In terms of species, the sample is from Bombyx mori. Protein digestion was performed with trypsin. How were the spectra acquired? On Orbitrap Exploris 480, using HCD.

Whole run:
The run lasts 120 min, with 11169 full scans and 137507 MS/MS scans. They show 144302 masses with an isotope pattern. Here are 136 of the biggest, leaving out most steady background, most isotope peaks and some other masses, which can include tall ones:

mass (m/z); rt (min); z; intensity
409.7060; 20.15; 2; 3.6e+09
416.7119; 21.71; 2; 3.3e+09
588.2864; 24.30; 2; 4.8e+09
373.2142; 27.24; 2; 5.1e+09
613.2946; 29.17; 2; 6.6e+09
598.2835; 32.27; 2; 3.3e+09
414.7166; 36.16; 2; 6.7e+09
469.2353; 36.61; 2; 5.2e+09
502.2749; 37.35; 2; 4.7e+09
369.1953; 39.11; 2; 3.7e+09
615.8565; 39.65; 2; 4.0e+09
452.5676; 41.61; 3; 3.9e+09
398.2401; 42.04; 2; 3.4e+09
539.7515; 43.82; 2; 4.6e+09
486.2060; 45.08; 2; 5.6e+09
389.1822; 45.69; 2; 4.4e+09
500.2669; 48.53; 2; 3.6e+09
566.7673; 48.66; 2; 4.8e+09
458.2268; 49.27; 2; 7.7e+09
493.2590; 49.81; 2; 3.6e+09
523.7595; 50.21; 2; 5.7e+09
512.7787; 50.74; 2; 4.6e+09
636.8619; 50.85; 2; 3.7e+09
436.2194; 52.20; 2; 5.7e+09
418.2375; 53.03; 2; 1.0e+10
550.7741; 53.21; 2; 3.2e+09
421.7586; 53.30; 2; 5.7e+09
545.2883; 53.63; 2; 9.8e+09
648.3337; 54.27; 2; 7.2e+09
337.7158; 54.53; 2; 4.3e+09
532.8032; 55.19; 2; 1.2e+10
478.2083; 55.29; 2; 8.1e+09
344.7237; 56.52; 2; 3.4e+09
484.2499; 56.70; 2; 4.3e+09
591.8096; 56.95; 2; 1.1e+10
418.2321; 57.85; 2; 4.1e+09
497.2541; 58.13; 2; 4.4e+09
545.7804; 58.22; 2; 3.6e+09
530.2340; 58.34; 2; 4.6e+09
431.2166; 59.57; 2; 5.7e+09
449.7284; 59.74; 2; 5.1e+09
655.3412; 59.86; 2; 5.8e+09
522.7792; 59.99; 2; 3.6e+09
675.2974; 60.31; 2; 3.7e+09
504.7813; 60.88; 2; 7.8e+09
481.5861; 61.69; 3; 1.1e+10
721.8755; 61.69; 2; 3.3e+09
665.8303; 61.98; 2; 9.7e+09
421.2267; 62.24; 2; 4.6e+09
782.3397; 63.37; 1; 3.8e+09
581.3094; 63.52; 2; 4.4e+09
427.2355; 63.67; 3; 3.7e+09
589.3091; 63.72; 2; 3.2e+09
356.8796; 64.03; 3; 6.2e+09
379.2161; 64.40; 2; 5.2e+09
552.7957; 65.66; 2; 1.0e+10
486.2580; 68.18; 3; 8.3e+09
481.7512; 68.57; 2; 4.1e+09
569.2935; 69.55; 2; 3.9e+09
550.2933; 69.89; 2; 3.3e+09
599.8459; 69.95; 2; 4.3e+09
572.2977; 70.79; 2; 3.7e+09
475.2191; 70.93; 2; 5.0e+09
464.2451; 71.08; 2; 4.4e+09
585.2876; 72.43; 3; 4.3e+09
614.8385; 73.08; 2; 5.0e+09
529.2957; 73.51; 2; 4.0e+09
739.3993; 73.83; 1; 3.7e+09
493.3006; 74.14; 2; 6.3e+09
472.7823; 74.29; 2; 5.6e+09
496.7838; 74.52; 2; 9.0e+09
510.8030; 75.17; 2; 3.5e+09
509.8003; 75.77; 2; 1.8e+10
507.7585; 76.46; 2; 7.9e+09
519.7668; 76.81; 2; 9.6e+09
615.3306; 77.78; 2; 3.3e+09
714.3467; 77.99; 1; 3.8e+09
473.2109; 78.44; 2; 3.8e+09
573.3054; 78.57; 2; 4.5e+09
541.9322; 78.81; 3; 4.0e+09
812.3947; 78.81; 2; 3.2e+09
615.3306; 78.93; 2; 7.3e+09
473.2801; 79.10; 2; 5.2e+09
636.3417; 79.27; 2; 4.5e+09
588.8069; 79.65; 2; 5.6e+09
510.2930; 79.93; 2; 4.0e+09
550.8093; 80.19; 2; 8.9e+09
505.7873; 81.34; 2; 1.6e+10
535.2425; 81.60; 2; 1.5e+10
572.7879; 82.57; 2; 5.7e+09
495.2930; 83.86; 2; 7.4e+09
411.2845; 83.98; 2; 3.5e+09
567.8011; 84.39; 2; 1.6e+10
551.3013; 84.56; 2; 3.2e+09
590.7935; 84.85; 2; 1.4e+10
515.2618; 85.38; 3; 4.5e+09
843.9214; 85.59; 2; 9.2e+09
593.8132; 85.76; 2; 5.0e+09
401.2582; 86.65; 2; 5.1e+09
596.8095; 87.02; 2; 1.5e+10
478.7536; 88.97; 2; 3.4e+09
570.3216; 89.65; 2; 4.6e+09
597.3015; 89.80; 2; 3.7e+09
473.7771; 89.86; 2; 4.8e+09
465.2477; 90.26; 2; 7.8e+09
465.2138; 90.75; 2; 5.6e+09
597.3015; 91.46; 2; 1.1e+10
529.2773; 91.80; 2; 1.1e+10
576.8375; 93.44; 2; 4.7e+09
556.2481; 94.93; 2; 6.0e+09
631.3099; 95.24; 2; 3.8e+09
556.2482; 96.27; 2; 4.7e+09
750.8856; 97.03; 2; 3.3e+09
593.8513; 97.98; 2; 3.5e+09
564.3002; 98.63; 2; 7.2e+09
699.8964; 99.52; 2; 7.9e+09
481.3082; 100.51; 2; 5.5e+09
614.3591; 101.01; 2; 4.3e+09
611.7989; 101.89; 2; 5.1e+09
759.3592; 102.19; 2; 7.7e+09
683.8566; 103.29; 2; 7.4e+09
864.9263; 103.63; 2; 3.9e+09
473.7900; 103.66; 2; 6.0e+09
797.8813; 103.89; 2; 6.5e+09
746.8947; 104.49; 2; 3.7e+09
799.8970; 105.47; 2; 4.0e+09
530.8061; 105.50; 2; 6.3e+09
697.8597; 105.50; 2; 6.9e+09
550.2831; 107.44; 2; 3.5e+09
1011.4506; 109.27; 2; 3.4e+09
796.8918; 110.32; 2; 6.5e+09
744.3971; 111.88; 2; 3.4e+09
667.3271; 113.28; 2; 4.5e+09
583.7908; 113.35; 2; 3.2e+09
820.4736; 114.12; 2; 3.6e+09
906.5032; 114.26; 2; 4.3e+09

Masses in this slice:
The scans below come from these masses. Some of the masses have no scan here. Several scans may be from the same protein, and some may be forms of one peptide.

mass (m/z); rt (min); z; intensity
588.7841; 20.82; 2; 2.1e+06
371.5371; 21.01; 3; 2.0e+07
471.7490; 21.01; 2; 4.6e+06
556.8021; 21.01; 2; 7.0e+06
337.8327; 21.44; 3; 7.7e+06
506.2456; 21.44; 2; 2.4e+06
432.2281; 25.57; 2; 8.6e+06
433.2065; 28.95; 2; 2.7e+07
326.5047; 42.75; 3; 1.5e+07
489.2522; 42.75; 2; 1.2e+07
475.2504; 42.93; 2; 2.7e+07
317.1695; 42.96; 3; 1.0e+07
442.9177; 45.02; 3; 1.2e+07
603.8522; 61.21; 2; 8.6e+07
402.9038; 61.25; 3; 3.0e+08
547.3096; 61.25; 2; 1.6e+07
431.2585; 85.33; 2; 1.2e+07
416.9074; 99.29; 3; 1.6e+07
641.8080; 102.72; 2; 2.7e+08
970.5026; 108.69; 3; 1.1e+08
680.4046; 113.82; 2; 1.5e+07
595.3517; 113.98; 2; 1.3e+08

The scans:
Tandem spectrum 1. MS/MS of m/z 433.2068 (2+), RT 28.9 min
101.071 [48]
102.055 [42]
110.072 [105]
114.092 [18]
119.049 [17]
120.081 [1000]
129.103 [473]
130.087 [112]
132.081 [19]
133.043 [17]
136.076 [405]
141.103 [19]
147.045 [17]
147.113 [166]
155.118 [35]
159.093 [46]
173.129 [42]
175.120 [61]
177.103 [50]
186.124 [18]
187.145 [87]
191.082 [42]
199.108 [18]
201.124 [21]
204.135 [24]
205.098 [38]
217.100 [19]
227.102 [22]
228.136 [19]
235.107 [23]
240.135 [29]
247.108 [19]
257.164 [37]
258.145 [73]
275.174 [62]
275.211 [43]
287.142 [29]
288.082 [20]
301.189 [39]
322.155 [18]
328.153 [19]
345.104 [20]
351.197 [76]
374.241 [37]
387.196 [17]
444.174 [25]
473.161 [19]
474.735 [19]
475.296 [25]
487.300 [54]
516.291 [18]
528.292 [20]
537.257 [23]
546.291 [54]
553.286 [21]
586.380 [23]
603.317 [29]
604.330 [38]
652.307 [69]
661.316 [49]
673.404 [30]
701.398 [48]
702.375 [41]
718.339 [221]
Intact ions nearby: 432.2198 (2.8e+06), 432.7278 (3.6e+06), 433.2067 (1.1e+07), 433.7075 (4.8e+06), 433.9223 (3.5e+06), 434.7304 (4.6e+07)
Fragment matches: imm. Q at 101.071, imm. F at 120.081, y1-H2O at 129.103, y1-NH3 at 130.087, y1 at 147.113, a2 at 177.103, b2 at 205.098, int(VQ) at 228.136, y2-H2O at 257.164, y2-NH3 at 258.145, y2 at 275.174, int(DGD) at 288.082, y6-H2O++ at 322.155, int(GDGD) at 345.104, y3 at 374.241, y5 at 546.291, y6 at 661.316, y7 at 718.339
Sequence: FGDGDVQK
Est. probability: 99%

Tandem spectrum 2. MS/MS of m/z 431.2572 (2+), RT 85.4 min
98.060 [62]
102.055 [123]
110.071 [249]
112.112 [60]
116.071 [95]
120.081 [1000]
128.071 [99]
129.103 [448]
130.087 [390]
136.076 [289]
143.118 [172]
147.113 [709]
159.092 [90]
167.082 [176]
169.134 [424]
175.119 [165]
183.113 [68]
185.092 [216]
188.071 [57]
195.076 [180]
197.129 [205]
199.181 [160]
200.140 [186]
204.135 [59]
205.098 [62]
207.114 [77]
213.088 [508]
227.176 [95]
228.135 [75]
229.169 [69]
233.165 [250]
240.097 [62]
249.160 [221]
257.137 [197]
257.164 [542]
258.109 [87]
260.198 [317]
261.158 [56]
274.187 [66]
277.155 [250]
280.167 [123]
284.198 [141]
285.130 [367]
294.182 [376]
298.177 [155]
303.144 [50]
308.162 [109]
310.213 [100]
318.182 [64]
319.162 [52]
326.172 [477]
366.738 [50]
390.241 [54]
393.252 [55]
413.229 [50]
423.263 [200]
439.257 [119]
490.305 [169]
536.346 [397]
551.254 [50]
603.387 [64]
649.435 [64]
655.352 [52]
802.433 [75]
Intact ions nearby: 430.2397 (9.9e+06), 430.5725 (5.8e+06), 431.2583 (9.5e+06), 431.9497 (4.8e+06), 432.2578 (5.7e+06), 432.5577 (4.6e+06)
Fragment matches: imm. E at 102.055, a1 at 128.071, y1-H2O at 129.103, y1-NH3 at 130.087, imm. Y at 136.076, y1 at 147.113, a2 at 185.092, b2-H2O at 195.076, b2 at 213.088, y2 at 260.198, int(GIL) at 284.198, a3 at 298.177, b3-H2O at 308.162, b3 at 326.172, int(ILY) at 390.241, y3 at 423.263, b4 at 439.257, y4 at 536.346, y5 at 649.435
Sequence: (+26.02)-EGILYIK
Est. probability: 80%
Other possibilities: another sequence or form (confidence 20%)

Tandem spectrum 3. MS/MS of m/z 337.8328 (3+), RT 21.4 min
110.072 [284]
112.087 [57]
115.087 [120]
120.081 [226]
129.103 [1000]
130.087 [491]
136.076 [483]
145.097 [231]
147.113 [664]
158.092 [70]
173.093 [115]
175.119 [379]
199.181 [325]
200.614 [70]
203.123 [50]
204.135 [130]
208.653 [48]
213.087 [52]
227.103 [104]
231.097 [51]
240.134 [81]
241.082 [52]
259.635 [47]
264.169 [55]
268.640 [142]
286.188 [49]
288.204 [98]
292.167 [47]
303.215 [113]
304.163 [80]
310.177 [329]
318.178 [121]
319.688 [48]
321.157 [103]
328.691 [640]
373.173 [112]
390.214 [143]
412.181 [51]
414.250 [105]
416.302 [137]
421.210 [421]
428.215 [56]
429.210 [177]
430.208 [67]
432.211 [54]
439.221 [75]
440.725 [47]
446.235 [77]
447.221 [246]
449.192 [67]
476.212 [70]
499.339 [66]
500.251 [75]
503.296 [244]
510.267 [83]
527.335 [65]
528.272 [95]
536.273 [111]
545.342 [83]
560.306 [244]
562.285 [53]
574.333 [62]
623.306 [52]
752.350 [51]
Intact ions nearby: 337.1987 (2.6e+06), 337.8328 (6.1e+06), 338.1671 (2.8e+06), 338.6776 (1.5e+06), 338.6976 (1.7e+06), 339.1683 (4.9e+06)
Fragment matches: y1-H2O at 129.103, y1-NH3 at 130.087, imm. Y at 136.076, y1 at 147.113, y4-H2O++ at 259.635, y4++ at 268.640, y2-H2O at 292.167, y2 at 310.177, y3-H2O at 421.210, y7-NH3++ at 432.211, y3 at 439.221, y7++ at 440.725, y4 at 536.273, y5 at 623.306, y6 at 752.350
Sequence: MKESPEYK
Est. probability: 99%

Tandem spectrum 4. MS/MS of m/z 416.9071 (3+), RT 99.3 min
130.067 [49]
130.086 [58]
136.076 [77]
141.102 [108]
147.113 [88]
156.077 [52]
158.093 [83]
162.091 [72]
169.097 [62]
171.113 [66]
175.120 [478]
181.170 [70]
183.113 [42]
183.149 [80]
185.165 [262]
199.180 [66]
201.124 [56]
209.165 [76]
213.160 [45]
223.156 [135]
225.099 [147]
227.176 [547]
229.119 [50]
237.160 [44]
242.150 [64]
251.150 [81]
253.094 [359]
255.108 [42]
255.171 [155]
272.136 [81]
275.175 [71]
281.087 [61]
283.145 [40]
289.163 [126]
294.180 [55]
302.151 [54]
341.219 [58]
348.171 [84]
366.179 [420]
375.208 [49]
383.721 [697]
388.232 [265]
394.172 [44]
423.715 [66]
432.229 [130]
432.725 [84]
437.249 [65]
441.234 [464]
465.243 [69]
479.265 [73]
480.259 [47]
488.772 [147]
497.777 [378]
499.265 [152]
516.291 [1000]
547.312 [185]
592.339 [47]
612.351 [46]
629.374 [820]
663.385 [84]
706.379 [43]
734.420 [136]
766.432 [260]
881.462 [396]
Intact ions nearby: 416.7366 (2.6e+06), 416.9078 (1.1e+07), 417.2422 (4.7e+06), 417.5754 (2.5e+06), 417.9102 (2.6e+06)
Fragment matches: y1-NH3 at 158.093, y1 at 175.120, int(VI-CO) at 185.165, int(ID-CO) at 201.124, int(VI) at 213.160, int(HI-CO) at 223.156, int(DH-CO) at 225.099, a2 at 227.176, int(ID) at 229.119, b2-H2O at 237.160, int(IQ) at 242.150, int(HI) at 251.150, int(DH) at 253.094, b2 at 255.171, y2-NH3 at 272.136, y2 at 289.163, int(IQV) at 341.219, int(IDH) at 366.179, y6-NH3++ at 375.208, y6++ at 383.721, y3 at 388.232, y7-H2O++ at 432.229, y7-NH3++ at 432.725, y7++ at 441.234, int(IDHI) at 479.265, y8-H2O++ at 488.772, y8++ at 497.777, y4-NH3 at 499.265, y4 at 516.291, y9++ at 547.312, y5-NH3 at 612.351, y5 at 629.374, y6 at 766.432, y7 at 881.462
Sequence: (+42.01)-LVIDHIQVNR
Est. probability: 85%
Other possibilities: another sequence or form (confidence 15%)

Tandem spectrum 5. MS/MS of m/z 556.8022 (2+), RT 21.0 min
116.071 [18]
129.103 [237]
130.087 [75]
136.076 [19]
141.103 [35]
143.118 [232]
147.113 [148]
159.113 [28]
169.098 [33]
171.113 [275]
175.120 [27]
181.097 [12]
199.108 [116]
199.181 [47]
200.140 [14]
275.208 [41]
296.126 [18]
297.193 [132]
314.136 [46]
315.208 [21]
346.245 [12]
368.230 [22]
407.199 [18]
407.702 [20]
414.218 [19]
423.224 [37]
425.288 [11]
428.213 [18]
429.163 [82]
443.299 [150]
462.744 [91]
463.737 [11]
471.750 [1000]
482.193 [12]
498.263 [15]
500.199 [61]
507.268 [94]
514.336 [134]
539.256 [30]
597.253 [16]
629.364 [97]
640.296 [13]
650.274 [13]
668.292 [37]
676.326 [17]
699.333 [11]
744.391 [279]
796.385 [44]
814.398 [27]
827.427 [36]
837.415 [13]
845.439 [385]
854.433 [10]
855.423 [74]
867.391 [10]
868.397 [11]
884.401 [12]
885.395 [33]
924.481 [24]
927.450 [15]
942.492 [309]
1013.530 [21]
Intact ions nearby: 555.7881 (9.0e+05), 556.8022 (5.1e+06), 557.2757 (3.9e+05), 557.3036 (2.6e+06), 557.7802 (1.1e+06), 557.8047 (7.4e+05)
Fragment matches: y1-H2O at 129.103, y1-NH3 at 130.087, int(AP-CO) at 141.103, a2 at 143.118, y1 at 147.113, int(AP) at 169.098, b2 at 171.113, int(PT-H2O) at 181.097, int(PT) at 199.108, int(AK) at 200.140, y2 at 275.208, int(PTD-H2O) at 296.126, int(PAK) at 297.193, int(PTD) at 314.136, y3 at 346.245, int(APAK) at 368.230, y8-H2O++ at 414.218, y8++ at 423.224, y4-H2O at 425.288, int(PTDD) at 429.163, y4 at 443.299, y9-H2O++ at 462.744, y9++ at 471.750, y10-H2O++ at 498.263, int(PTDDA) at 500.199, y10++ at 507.268, y5 at 514.336, int(PTDDAP) at 597.253, y6 at 629.364, y7 at 744.391, y8-H2O at 827.427, y8 at 845.439, y9-H2O at 924.481, y9 at 942.492, y10 at 1013.530
Sequence: VAPTDDAPAKK
Est. probability: 99%

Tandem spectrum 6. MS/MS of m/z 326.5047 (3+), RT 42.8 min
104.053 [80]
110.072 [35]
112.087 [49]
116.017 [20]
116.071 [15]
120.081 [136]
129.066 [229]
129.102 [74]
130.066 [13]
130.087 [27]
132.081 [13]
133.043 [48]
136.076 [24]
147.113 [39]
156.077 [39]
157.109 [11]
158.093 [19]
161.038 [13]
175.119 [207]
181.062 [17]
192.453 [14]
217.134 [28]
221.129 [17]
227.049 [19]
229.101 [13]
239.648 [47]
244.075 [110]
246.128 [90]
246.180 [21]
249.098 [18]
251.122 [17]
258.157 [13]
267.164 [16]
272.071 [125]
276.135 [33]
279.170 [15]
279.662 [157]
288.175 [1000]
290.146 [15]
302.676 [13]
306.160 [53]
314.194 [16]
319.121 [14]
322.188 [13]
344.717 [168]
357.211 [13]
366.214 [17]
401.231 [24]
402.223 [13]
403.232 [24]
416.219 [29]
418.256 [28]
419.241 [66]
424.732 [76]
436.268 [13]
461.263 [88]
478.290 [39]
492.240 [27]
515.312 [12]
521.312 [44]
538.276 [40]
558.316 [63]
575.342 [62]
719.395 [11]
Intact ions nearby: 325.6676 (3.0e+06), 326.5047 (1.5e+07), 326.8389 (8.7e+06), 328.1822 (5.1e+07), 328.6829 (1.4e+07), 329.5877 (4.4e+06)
Fragment matches: imm. R-NH3 at 112.087, imm. F at 120.081, imm. C(cam) at 133.043, y1-H2O at 157.109, y1-NH3 at 158.093, y1 at 175.119, y4+++ at 192.453, y3++ at 239.648, b2-H2O at 272.071, y4-NH3++ at 279.662, y4++ at 288.175, y2-NH3 at 314.194, y5++ at 344.717, int(PFR) at 401.231, y6-NH3++ at 416.219, y6++ at 424.732, y3-NH3 at 461.263, y3 at 478.290, y4-NH3 at 558.316, y4 at 575.342
Sequence: EC(+57.02)IPFRR
Est. probability: 99%

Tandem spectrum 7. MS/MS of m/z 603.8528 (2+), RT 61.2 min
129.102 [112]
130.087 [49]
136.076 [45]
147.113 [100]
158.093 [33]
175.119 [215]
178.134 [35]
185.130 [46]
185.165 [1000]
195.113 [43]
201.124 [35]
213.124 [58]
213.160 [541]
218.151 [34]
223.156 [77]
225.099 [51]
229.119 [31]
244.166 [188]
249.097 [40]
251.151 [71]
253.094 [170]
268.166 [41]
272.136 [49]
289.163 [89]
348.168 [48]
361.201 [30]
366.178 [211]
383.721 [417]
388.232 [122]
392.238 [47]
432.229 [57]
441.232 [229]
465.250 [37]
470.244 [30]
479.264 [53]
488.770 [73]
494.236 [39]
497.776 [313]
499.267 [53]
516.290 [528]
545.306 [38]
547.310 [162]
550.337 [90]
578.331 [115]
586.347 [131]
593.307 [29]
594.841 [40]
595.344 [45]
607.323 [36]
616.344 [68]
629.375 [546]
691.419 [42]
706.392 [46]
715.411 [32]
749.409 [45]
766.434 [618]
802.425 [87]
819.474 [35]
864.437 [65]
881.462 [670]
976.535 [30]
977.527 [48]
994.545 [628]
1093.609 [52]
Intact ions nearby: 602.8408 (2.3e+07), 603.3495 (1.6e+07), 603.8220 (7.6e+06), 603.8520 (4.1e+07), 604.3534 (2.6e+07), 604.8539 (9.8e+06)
Relative to scan 4, the neutral mass is about 42.01 Da lighter. Recurring here: that scan's y4, y5, y6, y6++, y7, y7++, y8++ and y9++. Moved by the same mass: that scan's b2 to 213.160.
Fragment matches: y1-NH3 at 158.093, y1 at 175.119, a2 at 185.165, int(ID-CO) at 201.124, b2 at 213.160, int(HI-CO) at 223.156, int(DH-CO) at 225.099, int(ID) at 229.119, int(HI) at 251.151, int(DH) at 253.094, y2-NH3 at 272.136, y2 at 289.163, int(IDH) at 366.178, y6++ at 383.721, y3 at 388.232, y7-H2O++ at 432.229, y7++ at 441.232, int(VIDH) at 465.250, int(IDHI) at 479.264, y8-H2O++ at 488.770, int(DHIQ) at 494.236, y8++ at 497.776, y4-NH3 at 499.267, y4 at 516.290, y9++ at 547.310, a5 at 550.337, b5 at 578.331, p-NH3++ at 595.344, y5 at 629.375, b6 at 691.419, y6-NH3 at 749.409, y6 at 766.434, b7 at 819.474, y7-NH3 at 864.437, y7 at 881.462, y8-H2O at 976.535, y8-NH3 at 977.527, y8 at 994.545, y9 at 1093.609
Sequence: LVIDHIQVNR
Est. probability: 99%

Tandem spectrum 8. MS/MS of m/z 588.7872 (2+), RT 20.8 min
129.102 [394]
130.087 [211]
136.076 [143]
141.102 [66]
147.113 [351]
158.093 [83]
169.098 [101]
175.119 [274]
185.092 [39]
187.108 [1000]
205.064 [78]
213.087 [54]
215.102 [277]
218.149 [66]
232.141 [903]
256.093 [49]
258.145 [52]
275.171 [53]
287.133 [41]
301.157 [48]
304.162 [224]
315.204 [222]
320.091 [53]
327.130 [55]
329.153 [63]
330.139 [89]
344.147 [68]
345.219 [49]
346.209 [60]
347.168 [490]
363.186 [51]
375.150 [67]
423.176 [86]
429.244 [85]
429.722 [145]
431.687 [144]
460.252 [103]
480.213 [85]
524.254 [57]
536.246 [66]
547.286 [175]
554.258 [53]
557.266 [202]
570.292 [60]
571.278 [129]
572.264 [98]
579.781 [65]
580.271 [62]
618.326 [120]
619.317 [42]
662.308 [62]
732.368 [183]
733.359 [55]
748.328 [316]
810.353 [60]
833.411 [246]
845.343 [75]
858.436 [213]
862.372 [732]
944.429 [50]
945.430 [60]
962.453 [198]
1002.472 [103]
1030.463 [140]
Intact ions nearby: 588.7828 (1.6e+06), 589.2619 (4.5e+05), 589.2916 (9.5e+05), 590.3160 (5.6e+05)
Fragment matches: y1-H2O at 129.102, y1-NH3 at 130.087, imm. Y at 136.076, y1 at 147.113, y2 at 218.149, y3 at 315.204, int(PDN) at 327.130, b7-NH3++ at 423.176, y4 at 429.244, b7++ at 431.687, b8++ at 480.213, b4 at 536.246, p-H2O++ at 579.781, p-NH3++ at 580.271, b6 at 748.328, b7-NH3 at 845.343, b7 at 862.372, b9 at 1030.463
Sequence: YSREPDNPAK
Est. probability: 99%

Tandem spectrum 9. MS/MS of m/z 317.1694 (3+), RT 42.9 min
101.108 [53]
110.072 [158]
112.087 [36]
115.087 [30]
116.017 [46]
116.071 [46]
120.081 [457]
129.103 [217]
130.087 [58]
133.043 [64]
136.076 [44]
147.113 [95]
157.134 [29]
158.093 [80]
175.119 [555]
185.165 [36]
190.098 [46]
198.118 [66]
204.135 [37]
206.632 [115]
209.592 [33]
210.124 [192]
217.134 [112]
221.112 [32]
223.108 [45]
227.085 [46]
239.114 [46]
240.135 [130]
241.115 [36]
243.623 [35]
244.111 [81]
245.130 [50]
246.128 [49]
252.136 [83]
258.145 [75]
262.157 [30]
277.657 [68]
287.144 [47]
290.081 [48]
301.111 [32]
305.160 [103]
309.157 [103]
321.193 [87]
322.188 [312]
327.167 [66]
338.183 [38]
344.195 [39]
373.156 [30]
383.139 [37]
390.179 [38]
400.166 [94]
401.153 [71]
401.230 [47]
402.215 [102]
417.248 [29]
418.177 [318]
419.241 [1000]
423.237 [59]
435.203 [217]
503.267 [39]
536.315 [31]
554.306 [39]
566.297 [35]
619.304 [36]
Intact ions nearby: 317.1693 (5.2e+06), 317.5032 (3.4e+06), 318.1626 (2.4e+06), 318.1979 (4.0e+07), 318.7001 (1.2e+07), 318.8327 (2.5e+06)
Fragment matches: a1 at 101.108, imm. R-NH3 at 112.087, imm. F at 120.081, imm. C(cam) at 133.043, y1-NH3 at 158.093, y1 at 175.119, b3++ at 209.592, y3++ at 210.124, int(PF-CO) at 217.134, b2-H2O at 240.135, int(PF) at 245.130, b2 at 258.145, int(EC(+57.02)) at 290.081, y2-NH3 at 305.160, y2 at 322.188, a3 at 390.179, b3-H2O at 400.166, b3-NH3 at 401.153, y3-H2O at 401.230, y3-NH3 at 402.215, b3 at 418.177, y3 at 419.241
Sequence: KEC(+57.02)IPFR
Est. probability: 95%

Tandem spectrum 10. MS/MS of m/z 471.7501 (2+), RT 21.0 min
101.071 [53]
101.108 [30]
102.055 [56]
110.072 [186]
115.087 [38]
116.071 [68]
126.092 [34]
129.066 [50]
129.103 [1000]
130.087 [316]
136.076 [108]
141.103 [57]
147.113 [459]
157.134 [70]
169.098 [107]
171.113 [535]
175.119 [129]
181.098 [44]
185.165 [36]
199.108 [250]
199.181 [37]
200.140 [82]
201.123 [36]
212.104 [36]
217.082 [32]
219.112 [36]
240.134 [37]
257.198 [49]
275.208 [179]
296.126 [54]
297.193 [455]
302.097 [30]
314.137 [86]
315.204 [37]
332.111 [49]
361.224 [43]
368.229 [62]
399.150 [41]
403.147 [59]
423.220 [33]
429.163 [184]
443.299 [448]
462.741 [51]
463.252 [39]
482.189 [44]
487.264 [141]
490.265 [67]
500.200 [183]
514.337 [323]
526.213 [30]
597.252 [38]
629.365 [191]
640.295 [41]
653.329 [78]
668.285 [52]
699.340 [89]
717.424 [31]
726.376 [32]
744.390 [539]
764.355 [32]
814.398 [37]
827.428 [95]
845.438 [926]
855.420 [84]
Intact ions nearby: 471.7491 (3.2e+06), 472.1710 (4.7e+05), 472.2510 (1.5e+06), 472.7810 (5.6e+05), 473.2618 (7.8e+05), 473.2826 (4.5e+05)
Relative to scan 5, the neutral mass is about 170.10 Da lighter. The two peak together, so the shorter may have broken off the longer in the ion source. Recurring here: that scan's y1, y2, y4, y5, y6, y7, y8 and y8++.
Fragment matches: imm. K at 101.108, y1-H2O at 129.103, y1-NH3 at 130.087, int(AP-CO) at 141.103, y1 at 147.113, int(AP) at 169.098, a2 at 171.113, b2-H2O at 181.098, b2 at 199.108, int(AK) at 200.140, int(TD) at 217.082, int(APA) at 240.134, y2-H2O at 257.198, y2 at 275.208, b3-H2O at 296.126, int(PAK) at 297.193, int(DDA) at 302.097, b3 at 314.137, int(TDD) at 332.111, int(APAK) at 368.229, int(DDAP) at 399.150, int(TDDA) at 403.147, y8++ at 423.220, b4 at 429.163, y4 at 443.299, p-H2O++ at 462.741, b5-H2O at 482.189, b5 at 500.200, y5 at 514.337, b6 at 597.252, y6 at 629.365, a7 at 640.295, b7 at 668.285, y7-H2O at 726.376, y7 at 744.390, y8-H2O at 827.428, y8 at 845.438
Sequence: PTDDAPAKK
Est. probability: 99%

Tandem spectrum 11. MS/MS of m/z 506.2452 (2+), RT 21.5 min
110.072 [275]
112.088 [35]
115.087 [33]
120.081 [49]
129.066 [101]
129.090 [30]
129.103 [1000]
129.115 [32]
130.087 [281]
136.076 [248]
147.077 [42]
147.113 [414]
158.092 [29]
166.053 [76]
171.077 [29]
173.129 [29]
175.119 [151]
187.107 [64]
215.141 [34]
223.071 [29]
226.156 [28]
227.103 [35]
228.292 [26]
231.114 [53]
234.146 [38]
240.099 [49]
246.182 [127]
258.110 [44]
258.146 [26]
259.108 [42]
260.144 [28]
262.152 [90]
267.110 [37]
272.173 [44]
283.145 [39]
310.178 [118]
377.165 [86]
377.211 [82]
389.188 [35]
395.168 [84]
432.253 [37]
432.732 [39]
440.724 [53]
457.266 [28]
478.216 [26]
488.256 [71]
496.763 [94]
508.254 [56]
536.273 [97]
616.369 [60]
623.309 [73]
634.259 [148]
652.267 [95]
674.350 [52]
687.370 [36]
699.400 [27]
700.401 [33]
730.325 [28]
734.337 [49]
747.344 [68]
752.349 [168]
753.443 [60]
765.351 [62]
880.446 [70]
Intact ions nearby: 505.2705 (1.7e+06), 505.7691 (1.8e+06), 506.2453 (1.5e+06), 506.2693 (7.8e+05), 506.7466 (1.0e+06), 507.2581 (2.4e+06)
Same neutral mass as scan 3, in a different charge state and at about the same time. Shared peaks include that scan's y1, y2, y4, y5, y6 and y7++.
Fragment matches: y1-H2O at 129.103, y1-NH3 at 130.087, imm. Y at 136.076, y1 at 147.113, b2 at 260.144, y2 at 310.178, b3 at 389.188, y7++ at 440.724, y4 at 536.273, y5 at 623.309, y6-H2O at 734.337, y6 at 752.349, y7 at 880.446
Sequence: MKESPEYK
Est. probability: 99%

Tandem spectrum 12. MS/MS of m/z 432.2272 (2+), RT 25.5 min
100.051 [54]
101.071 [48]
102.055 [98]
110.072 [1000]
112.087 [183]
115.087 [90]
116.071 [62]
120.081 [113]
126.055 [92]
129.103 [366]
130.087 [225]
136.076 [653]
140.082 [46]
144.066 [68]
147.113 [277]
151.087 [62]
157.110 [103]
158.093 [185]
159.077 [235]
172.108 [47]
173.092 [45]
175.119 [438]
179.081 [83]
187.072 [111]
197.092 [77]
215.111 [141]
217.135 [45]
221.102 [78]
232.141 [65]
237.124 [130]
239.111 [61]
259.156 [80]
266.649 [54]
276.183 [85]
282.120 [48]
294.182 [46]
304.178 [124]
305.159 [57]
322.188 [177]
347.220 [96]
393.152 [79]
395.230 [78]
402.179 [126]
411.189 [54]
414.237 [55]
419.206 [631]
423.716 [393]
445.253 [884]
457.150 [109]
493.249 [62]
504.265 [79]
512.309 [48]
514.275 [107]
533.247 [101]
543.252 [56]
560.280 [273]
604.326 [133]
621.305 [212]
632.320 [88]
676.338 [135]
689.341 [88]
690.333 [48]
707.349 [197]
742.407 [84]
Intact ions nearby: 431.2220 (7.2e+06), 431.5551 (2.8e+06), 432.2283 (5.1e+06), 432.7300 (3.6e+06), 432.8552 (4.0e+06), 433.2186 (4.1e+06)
Fragment matches: imm. R-NH3 at 112.087, imm. F at 120.081, y1-H2O at 157.110, y1-NH3 at 158.093, y1 at 175.119, y2-NH3 at 215.111, y2 at 232.141, a2 at 276.183, b2 at 304.178, b3-NH3 at 402.179, b3 at 419.206, p-NH3++ at 423.716, y5 at 445.253, b5 at 533.247, y6-NH3 at 543.252, y6 at 560.280, a6 at 604.326, b6 at 632.320, b7 at 689.341, y7 at 707.349
Sequence: RFN(+0.98)GGVGR
Est. probability: 99%

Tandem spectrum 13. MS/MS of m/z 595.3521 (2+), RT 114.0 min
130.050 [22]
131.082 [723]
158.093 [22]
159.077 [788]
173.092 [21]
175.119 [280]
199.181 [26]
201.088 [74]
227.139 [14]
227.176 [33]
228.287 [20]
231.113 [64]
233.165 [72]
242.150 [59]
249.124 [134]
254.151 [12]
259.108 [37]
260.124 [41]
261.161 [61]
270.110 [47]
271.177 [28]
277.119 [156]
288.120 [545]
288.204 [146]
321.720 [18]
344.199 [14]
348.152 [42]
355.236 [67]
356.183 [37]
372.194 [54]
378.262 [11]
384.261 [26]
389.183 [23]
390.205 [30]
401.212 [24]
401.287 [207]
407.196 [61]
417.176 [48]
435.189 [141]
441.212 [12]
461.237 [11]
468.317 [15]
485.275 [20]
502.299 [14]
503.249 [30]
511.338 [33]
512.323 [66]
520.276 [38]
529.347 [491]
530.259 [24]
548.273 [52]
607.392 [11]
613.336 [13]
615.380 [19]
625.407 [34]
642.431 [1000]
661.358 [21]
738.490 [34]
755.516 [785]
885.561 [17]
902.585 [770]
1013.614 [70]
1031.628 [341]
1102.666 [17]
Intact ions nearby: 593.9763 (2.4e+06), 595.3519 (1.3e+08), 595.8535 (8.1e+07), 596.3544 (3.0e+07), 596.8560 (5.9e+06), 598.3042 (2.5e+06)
Fragment matches: a2 at 131.082, y1-NH3 at 158.093, b2 at 159.077, int(AE-CO) at 173.092, y1 at 175.119, int(LL-CO) at 199.181, int(AE) at 201.088, int(LL) at 227.176, int(FL-CO) at 233.165, int(LQ) at 242.150, int(EF-CO) at 249.124, int(EF-H2O) at 259.108, a3 at 260.124, int(FL) at 261.161, b3-H2O at 270.110, y2-NH3 at 271.177, int(EF) at 277.119, b3 at 288.120, y2 at 288.204, y5++ at 321.720, int(LLQ) at 355.236, int(EFL-H2O) at 372.194, y6++ at 378.262, y3-NH3 at 384.261, int(EFL) at 390.205, y3 at 401.287, a4 at 407.196, b4-H2O at 417.176, b4 at 435.189, int(LLQL) at 468.317, y4-H2O at 511.338, y4-NH3 at 512.323, a5 at 520.276, y4 at 529.347, b5-H2O at 530.259, b5 at 548.273, y5-NH3 at 625.407, y5 at 642.431, b6 at 661.358, y6-NH3 at 738.490, y6 at 755.516, y7-NH3 at 885.561, y7 at 902.585, y8-H2O at 1013.614, y8 at 1031.628, y9 at 1102.666
Sequence: SAEFLLQLLR
Est. probability: 99%

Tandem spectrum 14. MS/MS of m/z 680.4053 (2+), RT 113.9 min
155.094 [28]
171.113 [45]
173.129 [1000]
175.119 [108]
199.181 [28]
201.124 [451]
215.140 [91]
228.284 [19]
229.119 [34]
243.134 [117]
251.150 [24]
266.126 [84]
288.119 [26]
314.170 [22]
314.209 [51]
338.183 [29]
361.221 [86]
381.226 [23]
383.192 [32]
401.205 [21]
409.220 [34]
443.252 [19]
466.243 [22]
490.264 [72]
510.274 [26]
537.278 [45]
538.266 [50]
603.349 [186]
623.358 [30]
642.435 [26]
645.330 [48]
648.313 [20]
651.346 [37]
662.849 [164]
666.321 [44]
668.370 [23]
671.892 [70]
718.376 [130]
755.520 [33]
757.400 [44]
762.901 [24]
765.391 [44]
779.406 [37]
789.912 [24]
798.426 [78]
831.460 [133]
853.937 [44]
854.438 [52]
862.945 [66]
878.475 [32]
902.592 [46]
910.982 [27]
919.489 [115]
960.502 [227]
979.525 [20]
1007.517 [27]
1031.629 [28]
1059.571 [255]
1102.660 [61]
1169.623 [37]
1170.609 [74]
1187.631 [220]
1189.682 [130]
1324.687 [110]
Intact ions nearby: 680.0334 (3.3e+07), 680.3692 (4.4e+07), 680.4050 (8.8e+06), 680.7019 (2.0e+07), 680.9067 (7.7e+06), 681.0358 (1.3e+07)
Compared with scan 13, the neutral mass is about 170.11 Da heavier. Shared peaks include scan 13's y1, y5, y6, y7, y8 and y9. Shifted by that mass: that scan's b5 to 718.376 (b6 here), b6 to 831.460 (b7 here).
Fragment matches: b1 at 171.113, y1 at 175.119, y5 at 642.435, p-NH3++ at 671.892, b6 at 718.376, y6 at 755.520, b7 at 831.460, y7 at 902.592, y8 at 1031.629, y9 at 1102.660, y10 at 1189.682
Sequence: (+42.01)-KSAEFLLQLLR
Est. probability: 85%
Other possibilities: another sequence or form (confidence 15%)

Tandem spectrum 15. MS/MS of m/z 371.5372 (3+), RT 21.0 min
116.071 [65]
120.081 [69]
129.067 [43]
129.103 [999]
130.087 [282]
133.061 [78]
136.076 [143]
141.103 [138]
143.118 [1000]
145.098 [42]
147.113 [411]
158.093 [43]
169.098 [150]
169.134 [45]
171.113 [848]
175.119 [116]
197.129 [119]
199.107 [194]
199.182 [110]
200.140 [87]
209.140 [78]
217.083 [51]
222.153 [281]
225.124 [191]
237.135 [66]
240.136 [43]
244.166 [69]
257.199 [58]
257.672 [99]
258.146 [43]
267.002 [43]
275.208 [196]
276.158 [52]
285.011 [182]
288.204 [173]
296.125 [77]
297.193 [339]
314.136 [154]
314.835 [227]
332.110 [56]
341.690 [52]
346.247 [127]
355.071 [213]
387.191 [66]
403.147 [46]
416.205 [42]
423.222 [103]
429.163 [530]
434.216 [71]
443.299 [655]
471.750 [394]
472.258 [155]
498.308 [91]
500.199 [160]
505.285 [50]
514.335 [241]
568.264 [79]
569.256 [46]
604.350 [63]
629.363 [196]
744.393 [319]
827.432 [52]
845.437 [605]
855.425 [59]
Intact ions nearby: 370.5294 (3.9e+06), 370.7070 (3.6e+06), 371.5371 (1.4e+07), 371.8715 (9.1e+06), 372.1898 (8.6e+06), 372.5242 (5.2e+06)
The same neutral mass as scan 5, at another charge and at about the same time. Recurring here: that scan's y3, y4, y5, y6, y7, y8, y8++ and y9++.
Fragment matches: y1-H2O at 129.103, y1-NH3 at 130.087, int(AP-CO) at 141.103, a2 at 143.118, y1 at 147.113, int(AP) at 169.098, b2 at 171.113, int(PT) at 199.107, int(AK) at 200.140, int(TD) at 217.083, y4++ at 222.153, int(APA) at 240.136, y2-H2O at 257.199, y5++ at 257.672, y2 at 275.208, int(PTD-H2O) at 296.125, int(PAK) at 297.193, int(PTD) at 314.136, y9+++ at 314.835, int(TDD) at 332.110, y3 at 346.247, int(TDDA) at 403.147, y8++ at 423.222, int(PTDD) at 429.163, y4 at 443.299, y9++ at 471.750, int(PTDDA) at 500.199, y5 at 514.335, y6 at 629.363, y7 at 744.393, y8-H2O at 827.432, y8 at 845.437
Sequence: VAPTDDAPAKK
Est. probability: 99%

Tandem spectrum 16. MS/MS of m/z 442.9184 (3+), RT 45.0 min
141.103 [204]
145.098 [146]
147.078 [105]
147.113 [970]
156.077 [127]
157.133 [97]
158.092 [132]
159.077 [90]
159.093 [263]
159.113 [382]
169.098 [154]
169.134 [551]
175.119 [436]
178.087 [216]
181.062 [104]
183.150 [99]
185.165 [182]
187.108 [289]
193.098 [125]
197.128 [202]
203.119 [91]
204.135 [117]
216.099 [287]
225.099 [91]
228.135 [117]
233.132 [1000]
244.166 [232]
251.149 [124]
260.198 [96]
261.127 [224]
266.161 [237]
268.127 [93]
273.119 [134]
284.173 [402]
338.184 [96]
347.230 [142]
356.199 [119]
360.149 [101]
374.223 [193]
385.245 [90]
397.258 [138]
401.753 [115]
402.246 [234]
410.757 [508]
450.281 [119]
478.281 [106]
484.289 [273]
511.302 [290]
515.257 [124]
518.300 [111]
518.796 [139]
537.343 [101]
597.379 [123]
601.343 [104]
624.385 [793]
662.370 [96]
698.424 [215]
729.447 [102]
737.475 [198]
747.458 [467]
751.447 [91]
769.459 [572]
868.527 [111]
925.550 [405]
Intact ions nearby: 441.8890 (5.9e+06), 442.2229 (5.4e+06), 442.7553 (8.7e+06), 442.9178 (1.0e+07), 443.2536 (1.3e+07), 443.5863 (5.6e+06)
Fragment matches: y1 at 147.113, a2 at 159.113, b2-H2O at 169.098, b2 at 187.108, int(GVA) at 228.135, y2 at 260.198, int(SQG) at 273.119, int(LHS) at 338.184, y3 at 347.230, int(SSQG) at 360.149, int(VATL) at 385.245, y4 at 484.289, y10-H2O++ at 518.300, y10-NH3++ at 518.796, y5 at 597.379, y6 at 698.424, y7-H2O at 751.447, y7 at 769.459, y8 at 868.527, y9 at 925.550
Sequence: VSSQGVATLHSIK
Est. probability: 99%

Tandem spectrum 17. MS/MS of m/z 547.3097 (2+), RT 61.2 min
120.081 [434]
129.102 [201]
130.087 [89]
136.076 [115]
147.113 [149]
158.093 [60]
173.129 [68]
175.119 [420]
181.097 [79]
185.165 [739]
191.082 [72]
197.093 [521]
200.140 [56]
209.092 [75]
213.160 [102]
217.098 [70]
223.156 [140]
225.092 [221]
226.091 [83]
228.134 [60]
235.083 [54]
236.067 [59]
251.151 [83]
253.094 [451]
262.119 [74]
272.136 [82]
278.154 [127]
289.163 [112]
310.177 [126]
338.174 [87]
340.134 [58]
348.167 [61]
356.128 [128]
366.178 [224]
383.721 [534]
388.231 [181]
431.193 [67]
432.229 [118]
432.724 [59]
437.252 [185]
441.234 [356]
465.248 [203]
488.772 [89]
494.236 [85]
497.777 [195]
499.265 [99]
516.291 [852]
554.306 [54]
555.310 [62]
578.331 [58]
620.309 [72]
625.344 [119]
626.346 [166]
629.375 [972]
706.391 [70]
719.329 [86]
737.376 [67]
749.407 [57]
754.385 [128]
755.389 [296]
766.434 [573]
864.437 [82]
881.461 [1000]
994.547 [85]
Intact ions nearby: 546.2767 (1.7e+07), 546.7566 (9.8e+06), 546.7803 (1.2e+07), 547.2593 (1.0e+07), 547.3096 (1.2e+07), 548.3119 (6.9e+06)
Against scan 7, this peptide measures about 113.09 Da lighter. The two peak together, so the shorter may have broken off the longer in the ion source. Recurring here: scan 7's y4, y5, y6, y6++, y7, y7++, y8 and y8++. Moved by the same mass: that scan's b5 to 465.248 (b4 here), b6 to 578.331 (b5 here), b7 to 706.391 (b6 here).
Fragment matches: y1-NH3 at 158.093, y1 at 175.119, a2 at 185.165, int(QV-CO) at 200.140, b2 at 213.160, int(HI-CO) at 223.156, int(QV) at 228.134, int(HI) at 251.151, int(DH) at 253.094, y2-NH3 at 272.136, y2 at 289.163, b3-H2O at 310.177, int(IDH) at 366.178, y6++ at 383.721, y3 at 388.231, y7-H2O++ at 432.229, y7-NH3++ at 432.724, a4 at 437.252, y7++ at 441.234, b4 at 465.248, y8-H2O++ at 488.772, int(DHIQ) at 494.236, y8++ at 497.777, y4-NH3 at 499.265, y4 at 516.291, b5 at 578.331, y5 at 629.375, b6 at 706.391, y6-NH3 at 749.407, y6 at 766.434, y7-NH3 at 864.437, y7 at 881.461, y8 at 994.547
Sequence: VIDHIQVNR
Est. probability: 99%

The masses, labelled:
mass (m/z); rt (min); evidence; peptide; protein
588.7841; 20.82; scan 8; YSREPDNPAK; RpL17
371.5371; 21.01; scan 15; VAPTDDAPAKK; RpL17
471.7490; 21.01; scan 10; PTDDAPAKK; RpL17
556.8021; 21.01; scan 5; VAPTDDAPAKK; RpL17
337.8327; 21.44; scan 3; MKESPEYK; Uncharacterized protein (A0A8R2M4P8)
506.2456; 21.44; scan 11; MKESPEYK; Uncharacterized protein (A0A8R2M4P8)
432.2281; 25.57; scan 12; RFN(+0.98)GGVGR; RpL17
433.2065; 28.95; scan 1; FGDGDVQK; Uncharacterized protein (A0A8R2M4P8)
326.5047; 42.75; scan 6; EC(+57.02)IPFRR; RpL17
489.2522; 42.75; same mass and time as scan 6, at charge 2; EC(+57.02)IPFRR; RpL17
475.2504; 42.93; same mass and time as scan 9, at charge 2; KEC(+57.02)IPFR; RpL17
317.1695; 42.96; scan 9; KEC(+57.02)IPFR; RpL17
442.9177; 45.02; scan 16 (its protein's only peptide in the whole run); VSSQGVATLHSIK; Uncharacterized protein (A0A8R1WKT8) (rests on one peptide)
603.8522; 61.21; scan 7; LVIDHIQVNR; RpL17
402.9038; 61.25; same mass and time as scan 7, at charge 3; LVIDHIQVNR; RpL17
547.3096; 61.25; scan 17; VIDHIQVNR; RpL17
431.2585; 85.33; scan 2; (+26.02)-EGILYIK (uncertain); Uncharacterized protein (A0A8R2M4P8), if the peptide is right
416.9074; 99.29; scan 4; (+42.01)-LVIDHIQVNR; RpL17
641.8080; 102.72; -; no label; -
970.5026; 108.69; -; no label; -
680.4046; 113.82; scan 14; (+42.01)-KSAEFLLQLLR; RpL17
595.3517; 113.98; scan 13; SAEFLLQLLR; RpL17

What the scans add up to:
- Scans 1, 3 and 11: 2 peptides of Uncharacterized protein (A0A8R2M4P8). These scans cover residues 460-467 and 526-533 of its 533 residues. Scan 2 may belong here too.
- Scans 4, 5, 6, 7, 8, 9, 10, 12, 13, 14, 15 and 17: 10 peptides of Large ribosomal subunit protein uL22 (RpL17, Q5UAS2). These scans cover residues 4-13, 55-69, 86-96, 112-121 and 160-170 of its 187 residues.